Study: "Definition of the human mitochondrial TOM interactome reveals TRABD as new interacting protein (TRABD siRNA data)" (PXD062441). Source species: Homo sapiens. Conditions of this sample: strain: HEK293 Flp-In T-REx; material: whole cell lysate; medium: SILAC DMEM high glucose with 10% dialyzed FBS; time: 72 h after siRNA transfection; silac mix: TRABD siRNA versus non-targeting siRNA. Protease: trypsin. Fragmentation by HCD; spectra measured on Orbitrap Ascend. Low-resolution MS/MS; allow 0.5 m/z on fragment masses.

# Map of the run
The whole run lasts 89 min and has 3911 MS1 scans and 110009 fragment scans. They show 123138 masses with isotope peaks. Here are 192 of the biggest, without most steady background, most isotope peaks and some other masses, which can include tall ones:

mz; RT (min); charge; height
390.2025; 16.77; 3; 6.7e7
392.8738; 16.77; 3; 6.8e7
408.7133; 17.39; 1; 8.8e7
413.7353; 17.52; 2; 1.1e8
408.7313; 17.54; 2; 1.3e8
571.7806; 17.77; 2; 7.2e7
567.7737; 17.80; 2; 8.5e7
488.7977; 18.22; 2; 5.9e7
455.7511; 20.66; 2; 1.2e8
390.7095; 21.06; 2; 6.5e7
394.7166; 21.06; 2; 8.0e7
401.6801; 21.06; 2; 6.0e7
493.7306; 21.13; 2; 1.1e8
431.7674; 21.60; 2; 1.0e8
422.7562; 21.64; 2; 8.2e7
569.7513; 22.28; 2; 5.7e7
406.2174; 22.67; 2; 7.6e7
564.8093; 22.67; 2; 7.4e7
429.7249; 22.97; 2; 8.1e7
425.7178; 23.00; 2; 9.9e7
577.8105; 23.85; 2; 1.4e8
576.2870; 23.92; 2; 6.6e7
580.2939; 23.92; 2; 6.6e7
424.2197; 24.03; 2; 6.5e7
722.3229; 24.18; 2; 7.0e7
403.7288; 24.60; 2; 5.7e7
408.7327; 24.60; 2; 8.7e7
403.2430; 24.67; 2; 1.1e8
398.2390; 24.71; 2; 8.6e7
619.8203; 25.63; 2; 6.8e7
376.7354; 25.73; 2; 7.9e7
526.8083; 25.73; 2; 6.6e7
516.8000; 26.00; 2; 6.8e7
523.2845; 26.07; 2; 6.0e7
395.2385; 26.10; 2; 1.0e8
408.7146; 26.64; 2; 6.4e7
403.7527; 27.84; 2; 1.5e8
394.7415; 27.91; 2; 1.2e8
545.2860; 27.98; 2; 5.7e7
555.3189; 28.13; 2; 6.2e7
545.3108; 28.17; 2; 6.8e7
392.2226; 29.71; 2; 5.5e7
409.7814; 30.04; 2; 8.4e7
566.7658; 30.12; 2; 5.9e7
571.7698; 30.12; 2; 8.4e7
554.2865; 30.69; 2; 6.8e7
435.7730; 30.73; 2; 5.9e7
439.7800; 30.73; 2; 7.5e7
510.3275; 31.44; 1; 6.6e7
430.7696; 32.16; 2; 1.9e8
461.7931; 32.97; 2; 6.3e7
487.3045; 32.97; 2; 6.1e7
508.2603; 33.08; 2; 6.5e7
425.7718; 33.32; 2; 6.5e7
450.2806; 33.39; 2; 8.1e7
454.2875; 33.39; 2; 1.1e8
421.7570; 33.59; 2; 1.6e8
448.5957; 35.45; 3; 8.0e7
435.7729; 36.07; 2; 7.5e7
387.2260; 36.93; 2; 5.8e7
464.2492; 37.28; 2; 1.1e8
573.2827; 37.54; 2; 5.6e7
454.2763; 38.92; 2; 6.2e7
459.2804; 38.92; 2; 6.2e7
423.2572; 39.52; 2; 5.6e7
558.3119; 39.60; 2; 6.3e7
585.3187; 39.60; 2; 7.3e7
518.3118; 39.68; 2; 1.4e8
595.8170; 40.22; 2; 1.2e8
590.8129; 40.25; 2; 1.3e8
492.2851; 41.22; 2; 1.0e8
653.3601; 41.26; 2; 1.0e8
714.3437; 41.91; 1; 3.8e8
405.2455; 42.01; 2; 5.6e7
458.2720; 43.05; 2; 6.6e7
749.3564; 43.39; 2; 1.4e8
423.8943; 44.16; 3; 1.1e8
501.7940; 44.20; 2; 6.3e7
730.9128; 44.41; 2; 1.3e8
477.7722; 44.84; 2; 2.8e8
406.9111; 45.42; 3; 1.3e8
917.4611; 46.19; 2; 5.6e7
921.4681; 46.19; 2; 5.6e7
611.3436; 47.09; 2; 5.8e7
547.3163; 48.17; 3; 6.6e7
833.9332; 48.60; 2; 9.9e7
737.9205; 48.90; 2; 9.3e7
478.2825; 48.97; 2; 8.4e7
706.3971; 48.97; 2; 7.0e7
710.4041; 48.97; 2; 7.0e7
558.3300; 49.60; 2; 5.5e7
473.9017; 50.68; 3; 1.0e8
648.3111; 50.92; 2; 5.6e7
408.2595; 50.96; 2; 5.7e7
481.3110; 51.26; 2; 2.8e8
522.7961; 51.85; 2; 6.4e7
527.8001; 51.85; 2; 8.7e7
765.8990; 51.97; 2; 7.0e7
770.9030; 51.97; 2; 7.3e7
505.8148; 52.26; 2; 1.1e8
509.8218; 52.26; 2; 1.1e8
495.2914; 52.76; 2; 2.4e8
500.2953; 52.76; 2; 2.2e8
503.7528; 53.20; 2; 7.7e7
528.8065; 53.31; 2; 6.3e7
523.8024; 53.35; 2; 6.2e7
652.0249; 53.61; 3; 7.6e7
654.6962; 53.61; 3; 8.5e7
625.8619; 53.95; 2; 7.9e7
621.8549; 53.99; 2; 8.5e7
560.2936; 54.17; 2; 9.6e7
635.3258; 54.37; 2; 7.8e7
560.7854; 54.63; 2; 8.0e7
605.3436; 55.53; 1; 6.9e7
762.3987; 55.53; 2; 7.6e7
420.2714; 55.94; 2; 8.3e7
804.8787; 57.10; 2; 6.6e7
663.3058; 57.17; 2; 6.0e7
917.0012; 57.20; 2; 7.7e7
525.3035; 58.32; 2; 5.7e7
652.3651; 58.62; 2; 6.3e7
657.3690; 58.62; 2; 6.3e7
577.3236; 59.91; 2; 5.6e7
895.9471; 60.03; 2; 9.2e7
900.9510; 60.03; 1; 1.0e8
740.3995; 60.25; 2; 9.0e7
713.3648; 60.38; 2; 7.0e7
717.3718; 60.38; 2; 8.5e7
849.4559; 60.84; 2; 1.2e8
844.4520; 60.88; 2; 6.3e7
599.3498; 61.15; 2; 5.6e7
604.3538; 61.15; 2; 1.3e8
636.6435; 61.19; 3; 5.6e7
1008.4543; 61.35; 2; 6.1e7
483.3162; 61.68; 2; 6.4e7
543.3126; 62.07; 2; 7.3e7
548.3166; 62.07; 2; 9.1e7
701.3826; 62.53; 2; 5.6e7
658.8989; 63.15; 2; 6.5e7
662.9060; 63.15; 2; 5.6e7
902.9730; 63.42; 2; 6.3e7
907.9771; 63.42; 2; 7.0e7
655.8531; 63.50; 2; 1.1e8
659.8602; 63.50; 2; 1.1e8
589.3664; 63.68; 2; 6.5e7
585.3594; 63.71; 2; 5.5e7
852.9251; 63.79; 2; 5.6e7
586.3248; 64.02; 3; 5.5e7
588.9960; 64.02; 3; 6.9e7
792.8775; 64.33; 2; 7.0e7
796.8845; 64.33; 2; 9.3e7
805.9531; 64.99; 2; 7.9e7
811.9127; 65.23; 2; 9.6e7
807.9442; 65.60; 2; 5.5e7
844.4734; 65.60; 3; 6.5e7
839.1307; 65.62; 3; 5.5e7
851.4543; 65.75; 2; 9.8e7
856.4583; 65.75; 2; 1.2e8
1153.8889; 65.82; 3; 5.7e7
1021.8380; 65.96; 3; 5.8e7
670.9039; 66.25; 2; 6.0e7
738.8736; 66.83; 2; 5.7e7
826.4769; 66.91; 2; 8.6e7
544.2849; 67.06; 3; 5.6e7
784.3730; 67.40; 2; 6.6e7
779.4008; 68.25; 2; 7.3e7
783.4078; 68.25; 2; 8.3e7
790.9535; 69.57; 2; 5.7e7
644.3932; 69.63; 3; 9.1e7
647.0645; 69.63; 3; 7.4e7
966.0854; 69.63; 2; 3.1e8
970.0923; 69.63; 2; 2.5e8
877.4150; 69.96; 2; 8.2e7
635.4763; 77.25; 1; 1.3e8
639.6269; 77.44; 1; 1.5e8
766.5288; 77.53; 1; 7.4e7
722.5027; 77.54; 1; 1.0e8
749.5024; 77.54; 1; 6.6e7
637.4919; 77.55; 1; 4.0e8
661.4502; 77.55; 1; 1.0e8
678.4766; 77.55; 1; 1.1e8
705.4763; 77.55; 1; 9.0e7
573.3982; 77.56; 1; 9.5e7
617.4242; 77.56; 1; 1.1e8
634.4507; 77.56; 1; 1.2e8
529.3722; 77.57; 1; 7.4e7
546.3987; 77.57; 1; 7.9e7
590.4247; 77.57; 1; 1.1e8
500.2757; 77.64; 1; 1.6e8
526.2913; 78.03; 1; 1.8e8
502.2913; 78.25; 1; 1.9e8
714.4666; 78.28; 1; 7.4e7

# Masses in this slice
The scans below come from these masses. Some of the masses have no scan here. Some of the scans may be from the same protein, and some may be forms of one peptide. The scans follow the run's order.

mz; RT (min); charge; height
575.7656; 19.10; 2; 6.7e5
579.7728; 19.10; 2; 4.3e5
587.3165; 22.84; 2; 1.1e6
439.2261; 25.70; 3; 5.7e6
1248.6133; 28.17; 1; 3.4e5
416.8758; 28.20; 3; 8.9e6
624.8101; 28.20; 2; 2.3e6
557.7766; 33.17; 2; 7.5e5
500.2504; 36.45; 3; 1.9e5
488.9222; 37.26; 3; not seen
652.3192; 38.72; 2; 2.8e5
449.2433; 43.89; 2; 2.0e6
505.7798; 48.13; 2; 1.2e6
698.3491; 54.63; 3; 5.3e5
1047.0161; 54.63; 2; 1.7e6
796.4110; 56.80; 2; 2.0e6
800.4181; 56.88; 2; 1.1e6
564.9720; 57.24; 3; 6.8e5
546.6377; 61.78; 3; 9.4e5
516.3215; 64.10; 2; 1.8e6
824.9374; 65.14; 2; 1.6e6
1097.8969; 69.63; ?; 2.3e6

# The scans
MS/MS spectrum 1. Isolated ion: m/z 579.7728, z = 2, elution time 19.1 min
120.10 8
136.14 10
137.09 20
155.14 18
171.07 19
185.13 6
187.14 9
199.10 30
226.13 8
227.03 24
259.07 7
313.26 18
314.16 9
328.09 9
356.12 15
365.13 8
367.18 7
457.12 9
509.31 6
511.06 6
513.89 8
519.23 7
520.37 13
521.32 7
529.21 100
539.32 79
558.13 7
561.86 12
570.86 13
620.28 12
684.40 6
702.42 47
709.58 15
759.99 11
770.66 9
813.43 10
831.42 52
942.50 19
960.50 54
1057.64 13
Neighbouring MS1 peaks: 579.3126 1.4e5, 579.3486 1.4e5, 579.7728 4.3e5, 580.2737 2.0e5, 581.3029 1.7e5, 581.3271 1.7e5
Peak annotations:
mz,ion
155.14,y1 +K[Label:13C(6)15N(2)]
226.13,y2 +A
313.26,y3 +S
539.32,y5 +PE
702.42,y6 +Y
831.42,y7 +E
960.50,y8 +E
1057.64,y9 +P
529.21,y9^2
199.10,b2 +TP
328.09,b3 +E
457.12,b4 +E
620.28,b5 +Y
137.09,y1-18
684.40,y6-18
813.43,y7-18
942.50,y8-18
520.37,y9-18^2
171.07,a2
570.86,precursor-18^2
136.14,Y immonium
What it could be:
- TPEEYPESAK[Label:13C(6)15N(2)]	99%

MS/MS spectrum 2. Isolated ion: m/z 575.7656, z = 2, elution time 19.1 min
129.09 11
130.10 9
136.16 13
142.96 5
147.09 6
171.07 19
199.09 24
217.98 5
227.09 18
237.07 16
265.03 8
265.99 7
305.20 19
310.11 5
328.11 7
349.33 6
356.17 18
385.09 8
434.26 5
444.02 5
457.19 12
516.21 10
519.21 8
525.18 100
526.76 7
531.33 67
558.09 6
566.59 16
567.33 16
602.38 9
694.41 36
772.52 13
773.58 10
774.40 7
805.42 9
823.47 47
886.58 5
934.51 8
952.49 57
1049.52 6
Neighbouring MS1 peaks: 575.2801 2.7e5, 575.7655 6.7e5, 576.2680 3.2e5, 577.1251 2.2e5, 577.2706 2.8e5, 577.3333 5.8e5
Relative to scan 1, the neutral mass is about 8.01 Da lighter. Shared peaks include that scan's b2, b3 and b4. Moved by the same mass: scan 1's y1 to 147.09, y3 to 305.20, y5 to 531.33, y6 to 694.41, y7 to 823.47.
Peak annotations:
mz,ion
147.09,y1 +K
305.20,y3 +SA
434.26,y4 +E
531.33,y5 +P
694.41,y6 +Y
823.47,y7 +E
952.49,y8 +E
1049.52,y9 +P
525.18,y9^2
199.09,b2 +TP
328.11,b3 +E
457.19,b4 +E
129.09,y1-18
805.42,y7-18
934.51,y8-18
310.11,b3-18
602.38,b5-18
171.07,a2
566.59,precursor-18^2
136.16,Y immonium
What it could be:
- TPEEYPESAK	99%

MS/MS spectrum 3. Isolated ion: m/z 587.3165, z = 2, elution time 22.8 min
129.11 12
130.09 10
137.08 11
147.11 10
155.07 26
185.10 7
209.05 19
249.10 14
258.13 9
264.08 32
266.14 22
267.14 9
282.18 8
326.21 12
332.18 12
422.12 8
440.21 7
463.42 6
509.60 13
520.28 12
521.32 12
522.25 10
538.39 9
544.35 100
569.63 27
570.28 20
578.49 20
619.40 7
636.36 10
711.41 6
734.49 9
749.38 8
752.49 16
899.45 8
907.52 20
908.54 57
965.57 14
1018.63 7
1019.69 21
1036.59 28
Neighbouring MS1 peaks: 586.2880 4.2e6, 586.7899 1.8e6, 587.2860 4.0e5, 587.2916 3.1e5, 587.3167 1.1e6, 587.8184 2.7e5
Peak annotations:
mz,ion
155.07,y1 +K[Label:13C(6)15N(2)]
326.21,y3 +GN
538.39,y5 +LV
734.49,y7 +PV
965.57,y9 +AC[Carbamidomethyl]
1036.59,y10 +A
209.05,b2 +HA
440.21,b4 +AC[Carbamidomethyl]
636.36,b6 +PV
749.38,b7 +L
137.08,y1-18
1018.63,y10-18
422.12,b4-18
1019.69,b10 or y10-17
578.49,precursor-18^2
What it could be:
- HAAC[Carbamidomethyl]PVLVGNK[Label:13C(6)15N(2)]	99%

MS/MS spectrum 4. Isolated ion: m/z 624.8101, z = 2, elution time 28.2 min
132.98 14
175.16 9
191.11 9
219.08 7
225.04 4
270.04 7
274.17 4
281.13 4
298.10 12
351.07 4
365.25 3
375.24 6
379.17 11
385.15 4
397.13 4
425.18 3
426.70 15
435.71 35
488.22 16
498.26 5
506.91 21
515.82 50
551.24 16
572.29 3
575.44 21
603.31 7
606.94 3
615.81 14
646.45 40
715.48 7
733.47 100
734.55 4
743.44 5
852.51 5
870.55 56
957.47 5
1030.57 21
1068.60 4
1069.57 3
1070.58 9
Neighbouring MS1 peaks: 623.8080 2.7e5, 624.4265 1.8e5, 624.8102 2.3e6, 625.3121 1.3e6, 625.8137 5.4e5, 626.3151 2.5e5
Peak annotations:
mz,ion
175.16,y1 +R
274.17,y2 +V
375.24,y3 +T
575.44,y5 +SL
646.45,y6 +A
733.47,y7 +S
870.55,y8 +H
435.71,y8^2
1030.57,y9 +C[Carbamidomethyl]
515.82,y9^2
551.24,y10^2 +A
219.08,b2 +FA
379.17,b3 +C[Carbamidomethyl]
603.31,b5 +HS
715.48,y7-18
852.51,y8-18
426.70,y8-18^2
506.91,y9-18^2
498.26,b4-18
743.44,b7-18
957.47,b9-18
191.11,a2
351.07,a3
488.22,a4 or y4
615.81,precursor-18^2
734.55,y7 iso1
What it could be:
- FAC[Carbamidomethyl]HSASLTVR	99%

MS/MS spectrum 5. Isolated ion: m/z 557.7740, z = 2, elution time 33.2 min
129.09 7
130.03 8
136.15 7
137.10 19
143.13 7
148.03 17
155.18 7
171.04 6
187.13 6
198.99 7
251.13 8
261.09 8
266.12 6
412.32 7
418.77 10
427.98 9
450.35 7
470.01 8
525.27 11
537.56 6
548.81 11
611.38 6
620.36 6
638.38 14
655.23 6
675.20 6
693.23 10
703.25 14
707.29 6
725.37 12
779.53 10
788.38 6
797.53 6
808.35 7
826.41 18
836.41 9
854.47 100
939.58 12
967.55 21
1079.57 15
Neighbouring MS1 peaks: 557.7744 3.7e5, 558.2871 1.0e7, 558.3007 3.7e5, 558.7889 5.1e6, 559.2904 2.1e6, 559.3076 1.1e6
Peak annotations:
mz,ion
148.03,y1 +E
261.09,y2 +L
525.27,b4
638.38,b5 +L
725.37,b6 +S
854.47,b7 +E
427.98,b7^2
967.55,b8 +L
130.03,y1-18
620.36,b5-18
707.29,b6-18
836.41,b7-18
418.77,b7-18^2
826.41,a7
939.58,a8
548.81,precursor-18^2
What it could be:
- R[Label:13C(6)15N(4)]PC[Carbamidomethyl]TLSELE	99%

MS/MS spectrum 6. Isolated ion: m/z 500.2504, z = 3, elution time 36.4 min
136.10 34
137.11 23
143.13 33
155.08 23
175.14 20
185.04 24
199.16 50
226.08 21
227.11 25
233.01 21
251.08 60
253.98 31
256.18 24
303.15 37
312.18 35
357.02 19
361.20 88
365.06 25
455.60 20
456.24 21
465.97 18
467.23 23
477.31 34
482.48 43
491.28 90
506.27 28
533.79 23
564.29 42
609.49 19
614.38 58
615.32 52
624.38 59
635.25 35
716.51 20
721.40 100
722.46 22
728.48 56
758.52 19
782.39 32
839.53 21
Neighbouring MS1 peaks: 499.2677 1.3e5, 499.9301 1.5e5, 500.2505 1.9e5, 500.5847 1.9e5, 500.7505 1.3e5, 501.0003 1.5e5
Peak annotations:
mz,ion
185.04,y1 +R[Label:13C(6)15N(4)]
256.18,y2 +A
716.51,y6
455.60,y8^2 +K[Label:13C(6)15N(2)]G
What it could be:
- QQEGFK[Label:13C(6)15N(2)]GTFPDAR[Label:13C(6)15N(4)]	35%
- anything else	65%

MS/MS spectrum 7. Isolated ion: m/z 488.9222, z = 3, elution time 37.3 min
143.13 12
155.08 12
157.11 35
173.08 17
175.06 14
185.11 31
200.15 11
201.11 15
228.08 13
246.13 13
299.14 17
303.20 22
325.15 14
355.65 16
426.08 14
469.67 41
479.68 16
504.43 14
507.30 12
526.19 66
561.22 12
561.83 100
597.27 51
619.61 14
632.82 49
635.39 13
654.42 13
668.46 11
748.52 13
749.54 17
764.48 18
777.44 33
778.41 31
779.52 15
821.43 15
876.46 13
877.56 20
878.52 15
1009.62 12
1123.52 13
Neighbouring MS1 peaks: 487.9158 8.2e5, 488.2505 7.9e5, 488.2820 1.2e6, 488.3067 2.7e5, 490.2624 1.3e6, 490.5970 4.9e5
Peak annotations:
mz,ion
185.11,y1 +R[Label:13C(6)15N(4)]
355.65,y5^2
469.67,y7^2 +VE
526.19,y8^2 +L
561.83,y9^2 +A
597.27,y10^2 +A
632.82,y11^2 +A
668.46,y12^2 +A
201.11,b2 +EA
507.30,b10^2
821.43,y6-18
325.15,b4-18
173.08,a2
What it could be:
- EAAAALVEEETR[Label:13C(6)15N(4)]R[Label:13C(6)15N(4)]	99%

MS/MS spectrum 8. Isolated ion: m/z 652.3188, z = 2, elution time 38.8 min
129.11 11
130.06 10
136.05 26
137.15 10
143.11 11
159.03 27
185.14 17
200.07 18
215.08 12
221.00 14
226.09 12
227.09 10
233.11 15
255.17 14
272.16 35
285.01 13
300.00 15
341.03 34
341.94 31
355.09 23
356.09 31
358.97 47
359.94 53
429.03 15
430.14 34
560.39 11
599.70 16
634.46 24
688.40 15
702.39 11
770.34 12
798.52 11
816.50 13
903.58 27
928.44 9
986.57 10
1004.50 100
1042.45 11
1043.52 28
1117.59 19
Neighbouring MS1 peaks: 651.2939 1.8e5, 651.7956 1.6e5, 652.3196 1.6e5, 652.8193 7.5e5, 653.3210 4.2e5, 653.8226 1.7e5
Peak annotations:
mz,ion
185.14,y1 +R[Label:13C(6)15N(4)]
688.40,y5
816.50,y6 +Q
903.58,y7 +S
1004.50,y8 +T
1117.59,y9 +L
986.57,y8-18
272.16,a2
What it could be:
- WLTSQTC[Carbamidomethyl]EIR[Label:13C(6)15N(4)]	99%

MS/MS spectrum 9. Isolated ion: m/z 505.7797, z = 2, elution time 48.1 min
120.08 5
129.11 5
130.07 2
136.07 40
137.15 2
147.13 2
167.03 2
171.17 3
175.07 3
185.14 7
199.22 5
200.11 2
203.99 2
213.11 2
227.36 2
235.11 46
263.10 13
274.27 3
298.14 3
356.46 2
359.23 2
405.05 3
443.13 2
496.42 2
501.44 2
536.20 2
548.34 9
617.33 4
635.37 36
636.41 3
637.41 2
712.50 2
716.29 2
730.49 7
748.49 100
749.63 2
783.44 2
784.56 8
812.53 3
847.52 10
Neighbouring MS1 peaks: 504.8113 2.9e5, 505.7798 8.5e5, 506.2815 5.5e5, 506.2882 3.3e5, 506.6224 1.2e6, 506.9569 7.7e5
Peak annotations:
mz,ion
185.14,y1 +R[Label:13C(6)15N(4)]
298.14,y2 +L
548.34,y4 +SY
635.37,y5 +S
748.49,y6 +L
847.52,y7 +V
263.10,b2 +YV
617.33,y5-18
730.49,y6-18
359.23,b3-17
235.11,a2
636.41,y5 iso1
749.63,y6 iso1
What it could be:
- YVLSSYLR[Label:13C(6)15N(4)]	99%

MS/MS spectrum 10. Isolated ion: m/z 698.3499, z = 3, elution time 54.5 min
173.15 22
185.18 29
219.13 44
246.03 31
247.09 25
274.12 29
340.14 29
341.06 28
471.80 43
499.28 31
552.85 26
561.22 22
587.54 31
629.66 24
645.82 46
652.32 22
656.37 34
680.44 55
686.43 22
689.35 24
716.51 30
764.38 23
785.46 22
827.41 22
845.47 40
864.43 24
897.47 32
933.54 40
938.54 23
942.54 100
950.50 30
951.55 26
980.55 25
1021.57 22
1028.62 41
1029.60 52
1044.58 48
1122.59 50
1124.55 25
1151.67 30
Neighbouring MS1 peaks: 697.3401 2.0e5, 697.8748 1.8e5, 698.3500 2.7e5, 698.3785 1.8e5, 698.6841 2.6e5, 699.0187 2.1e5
Peak annotations:
mz,ion
185.18,y1 +R[Label:13C(6)15N(4)]
587.54,y5
716.51,y6 +E
845.47,y7 +E
942.54,y8 +P
471.80,y8^2
1029.60,y9 +S
680.44,b6
864.43,b8 +PS
1151.67,b11 +SLS
689.35,b13^2 +PE
933.54,b9-18
What it could be:
- TR[Label:13C(6)15N(4)]PEGEPSSLSPEELAFAR[Label:13C(6)15N(4)]	99%

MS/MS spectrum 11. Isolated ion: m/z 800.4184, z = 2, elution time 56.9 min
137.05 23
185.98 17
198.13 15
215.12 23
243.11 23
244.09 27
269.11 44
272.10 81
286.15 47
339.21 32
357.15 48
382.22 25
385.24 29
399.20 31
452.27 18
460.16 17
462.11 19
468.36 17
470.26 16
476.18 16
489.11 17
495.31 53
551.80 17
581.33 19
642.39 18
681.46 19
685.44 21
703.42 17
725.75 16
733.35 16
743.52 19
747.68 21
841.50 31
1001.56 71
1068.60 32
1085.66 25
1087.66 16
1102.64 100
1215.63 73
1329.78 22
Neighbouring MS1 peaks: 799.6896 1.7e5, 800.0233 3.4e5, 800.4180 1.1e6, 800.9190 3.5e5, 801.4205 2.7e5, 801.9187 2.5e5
Peak annotations:
mz,ion
269.11,y2 +NK[Label:13C(6)15N(2)]
382.22,y3 +I
495.31,y4 +L
681.46,y6 +SV
841.50,y7 +C[Carbamidomethyl]
1001.56,y8 +C[Carbamidomethyl]
1102.64,y9 +T
551.80,y9^2
1215.63,y10 +L
215.12,b2 +VD
272.10,b3 +G
385.24,b4 +L
137.05,y1-18
198.13,b2-17
581.33,b6-18
244.09,a3
357.15,a4
470.26,a5
What it could be:
- VDGLLTC[Carbamidomethyl]C[Carbamidomethyl]SVLINK[Label:13C(6)15N(2)]	99%

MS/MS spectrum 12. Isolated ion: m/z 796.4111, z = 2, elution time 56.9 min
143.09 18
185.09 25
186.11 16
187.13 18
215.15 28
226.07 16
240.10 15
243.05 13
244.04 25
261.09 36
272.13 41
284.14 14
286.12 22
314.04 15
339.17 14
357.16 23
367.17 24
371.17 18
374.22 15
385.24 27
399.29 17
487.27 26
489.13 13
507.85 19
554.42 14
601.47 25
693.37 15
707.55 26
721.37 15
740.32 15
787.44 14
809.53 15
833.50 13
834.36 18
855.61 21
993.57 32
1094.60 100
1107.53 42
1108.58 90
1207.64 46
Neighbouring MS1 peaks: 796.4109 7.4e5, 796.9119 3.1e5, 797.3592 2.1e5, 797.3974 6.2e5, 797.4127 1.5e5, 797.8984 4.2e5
Compared with scan 11, the neutral mass is about 8.01 Da lighter. Shared peaks include scan 11's b2, b3 and b4. Shifted by that mass: scan 11's y2 to 261.09, y3 to 374.22, y4 to 487.27, y7 to 833.50, y8 to 993.57.
Peak annotations:
mz,ion
261.09,y2 +NK
374.22,y3 +I
487.27,y4 +L
833.50,y7 +C[Carbamidomethyl]SV
993.57,y8 +C[Carbamidomethyl]
1094.60,y9 +T
1207.64,y10 +L
215.15,b2 +VD
272.13,b3 +G
385.24,b4 +L
367.17,b4-18
187.13,a2
244.04,a3 or y2-17
357.16,a4 or y3-17
787.44,precursor-18^2
What it could be:
- VDGLLTC[Carbamidomethyl]C[Carbamidomethyl]SVLINK	99%

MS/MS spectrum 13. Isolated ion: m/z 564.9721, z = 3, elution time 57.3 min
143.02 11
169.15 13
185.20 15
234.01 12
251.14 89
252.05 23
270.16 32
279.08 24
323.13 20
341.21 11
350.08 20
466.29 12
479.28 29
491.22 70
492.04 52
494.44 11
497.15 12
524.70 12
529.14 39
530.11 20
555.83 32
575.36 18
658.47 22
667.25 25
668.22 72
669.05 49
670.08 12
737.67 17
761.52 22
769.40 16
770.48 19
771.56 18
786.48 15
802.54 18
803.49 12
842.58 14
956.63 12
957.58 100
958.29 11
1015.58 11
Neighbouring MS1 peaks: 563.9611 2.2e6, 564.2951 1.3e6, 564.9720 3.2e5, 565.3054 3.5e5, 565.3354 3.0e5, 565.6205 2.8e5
Peak annotations:
mz,ion
575.36,y5
761.52,y7 +AD
957.58,y9 +PV
479.28,y9^2
529.14,y10^2 +V
279.08,b2 +DY
350.08,b3 +A
251.14,a2
What it could be:
- DYAVSTVPVADGLHLK[Label:13C(6)15N(2)]	90%

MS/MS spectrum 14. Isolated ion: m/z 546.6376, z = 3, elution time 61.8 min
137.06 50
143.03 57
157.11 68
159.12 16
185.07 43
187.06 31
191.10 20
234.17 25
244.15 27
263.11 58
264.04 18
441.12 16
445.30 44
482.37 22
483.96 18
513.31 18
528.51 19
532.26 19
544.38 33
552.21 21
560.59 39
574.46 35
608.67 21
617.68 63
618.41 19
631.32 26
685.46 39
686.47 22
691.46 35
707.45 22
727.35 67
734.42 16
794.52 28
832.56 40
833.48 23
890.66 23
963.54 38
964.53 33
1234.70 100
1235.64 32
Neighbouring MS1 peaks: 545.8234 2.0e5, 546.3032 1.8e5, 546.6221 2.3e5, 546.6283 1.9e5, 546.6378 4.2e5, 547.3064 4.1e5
Peak annotations:
mz,ion
185.07,y1 +R[Label:13C(6)15N(4)]
445.30,y3 +FL
544.38,y4 +V
707.45,y5 +Y
794.52,y6 +S
1234.70,y10
617.68,y10^2
734.42,y12^2 +PK[Label:13C(6)15N(2)]
727.35,b13^2
143.03,a2
1235.64,y10 iso1
What it could be:
- AVPK[Label:13C(6)15N(2)]PDLDSYVFLR[Label:13C(6)15N(4)]	99%

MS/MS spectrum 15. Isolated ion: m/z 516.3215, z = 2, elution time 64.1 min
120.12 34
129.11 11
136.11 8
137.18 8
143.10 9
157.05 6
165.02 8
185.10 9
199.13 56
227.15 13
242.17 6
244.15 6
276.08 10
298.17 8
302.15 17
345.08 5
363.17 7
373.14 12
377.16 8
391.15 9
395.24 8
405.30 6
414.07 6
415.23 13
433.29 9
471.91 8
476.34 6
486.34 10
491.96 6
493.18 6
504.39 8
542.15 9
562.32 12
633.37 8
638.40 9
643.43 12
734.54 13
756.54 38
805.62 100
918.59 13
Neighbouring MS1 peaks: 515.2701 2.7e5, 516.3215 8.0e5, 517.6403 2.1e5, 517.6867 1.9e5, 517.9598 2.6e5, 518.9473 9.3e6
Peak annotations:
mz,ion
302.15,y2 +FK[Label:13C(6)15N(2)]
415.23,y3 +L
562.32,y4 +F
734.54,y6 +AT
805.62,y7 +A
918.59,y8 +I
227.15,b2 +II
298.17,b3 +A
199.13,a2
120.12,F immonium
What it could be:
- IIAATFLFK[Label:13C(6)15N(2)]	99%

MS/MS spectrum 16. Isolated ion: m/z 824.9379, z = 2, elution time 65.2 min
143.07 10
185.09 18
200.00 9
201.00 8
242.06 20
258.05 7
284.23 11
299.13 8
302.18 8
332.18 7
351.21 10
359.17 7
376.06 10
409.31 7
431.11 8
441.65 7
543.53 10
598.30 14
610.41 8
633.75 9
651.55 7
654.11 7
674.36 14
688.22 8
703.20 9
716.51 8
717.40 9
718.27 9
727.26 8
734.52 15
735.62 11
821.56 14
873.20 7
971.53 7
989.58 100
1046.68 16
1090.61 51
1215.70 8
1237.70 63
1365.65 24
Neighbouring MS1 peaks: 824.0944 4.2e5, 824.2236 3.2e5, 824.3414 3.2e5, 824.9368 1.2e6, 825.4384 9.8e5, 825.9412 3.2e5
Peak annotations:
mz,ion
185.09,y1 +R[Label:13C(6)15N(4)]
734.52,y5
821.56,y6 +S
989.58,y8 +PA
1090.61,y9 +T
1237.70,y10 +F
716.51,y5-18
717.40,y5-17
971.53,y8-18
610.41,y10-18^2
674.36,y11-18^2
143.07,a2
284.23,y2 or b3
1365.65,y11 or b12
What it could be:
- AVLQFTPASWTYVR[Label:13C(6)15N(4)]	99%

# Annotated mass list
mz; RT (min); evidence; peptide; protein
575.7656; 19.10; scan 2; TPEEYPESAK; DDAH1
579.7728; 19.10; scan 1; TPEEYPESAK[Label:13C(6)15N(2)]; DDAH1
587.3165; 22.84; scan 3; HAAC[Carbamidomethyl]PVLVGNK[Label:13C(6)15N(2)]; P4HA1
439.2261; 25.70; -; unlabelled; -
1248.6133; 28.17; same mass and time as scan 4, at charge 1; FAC[Carbamidomethyl]HSASLTVR; NONO
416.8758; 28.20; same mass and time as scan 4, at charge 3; FAC[Carbamidomethyl]HSASLTVR; NONO
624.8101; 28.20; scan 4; FAC[Carbamidomethyl]HSASLTVR; NONO
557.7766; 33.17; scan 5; R[Label:13C(6)15N(4)]PC[Carbamidomethyl]TLSELE; P4HA1
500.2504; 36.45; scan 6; QQEGFK[Label:13C(6)15N(2)]GTFPDAR[Label:13C(6)15N(4)] (only a guess); NONO, if the peptide is right
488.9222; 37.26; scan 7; EAAAALVEEETR[Label:13C(6)15N(4)]R[Label:13C(6)15N(4)]; BCAS2
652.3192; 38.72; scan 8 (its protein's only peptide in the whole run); WLTSQTC[Carbamidomethyl]EIR[Label:13C(6)15N(4)]; WDCP (rests on one peptide)
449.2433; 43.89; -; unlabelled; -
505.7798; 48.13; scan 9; YVLSSYLR[Label:13C(6)15N(4)]; GINS4
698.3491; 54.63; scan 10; TR[Label:13C(6)15N(4)]PEGEPSSLSPEELAFAR[Label:13C(6)15N(4)]; GINS4
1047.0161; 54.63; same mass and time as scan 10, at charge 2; TR[Label:13C(6)15N(4)]PEGEPSSLSPEELAFAR[Label:13C(6)15N(4)]; GINS4
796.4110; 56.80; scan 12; VDGLLTC[Carbamidomethyl]C[Carbamidomethyl]SVLINK; DDAH1
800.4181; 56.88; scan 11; VDGLLTC[Carbamidomethyl]C[Carbamidomethyl]SVLINK[Label:13C(6)15N(2)]; DDAH1
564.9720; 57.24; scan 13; DYAVSTVPVADGLHLK[Label:13C(6)15N(2)]; DDAH1
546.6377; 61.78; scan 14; AVPK[Label:13C(6)15N(2)]PDLDSYVFLR[Label:13C(6)15N(4)]; GINS4
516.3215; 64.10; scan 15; IIAATFLFK[Label:13C(6)15N(2)]; IDI1
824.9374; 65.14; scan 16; AVLQFTPASWTYVR[Label:13C(6)15N(4)]; PTDSS1
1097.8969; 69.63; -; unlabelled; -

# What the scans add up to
- Scans 1, 2, 11, 12 and 13: 3 peptides of N(G),N(G)-dimethylarginine dimethylaminohydrolase 1 (DDAH1, O94760). These scans cover residues 160-175, 238-247 and 268-281 of its 285 residues.
- Scans 3 and 5: 2 peptides of Prolyl 4-hydroxylase subunit alpha-1 (P4HA1, P13674). These scans cover residues 500-510 and 526-534 of its 534 residues.
- Scans 9, 10 and 14: 3 peptides of DNA replication complex GINS protein SLD5 (GINS4, Q9BRT9). These scans cover residues 87-94, 113-131 and 161-174 of its 223 residues.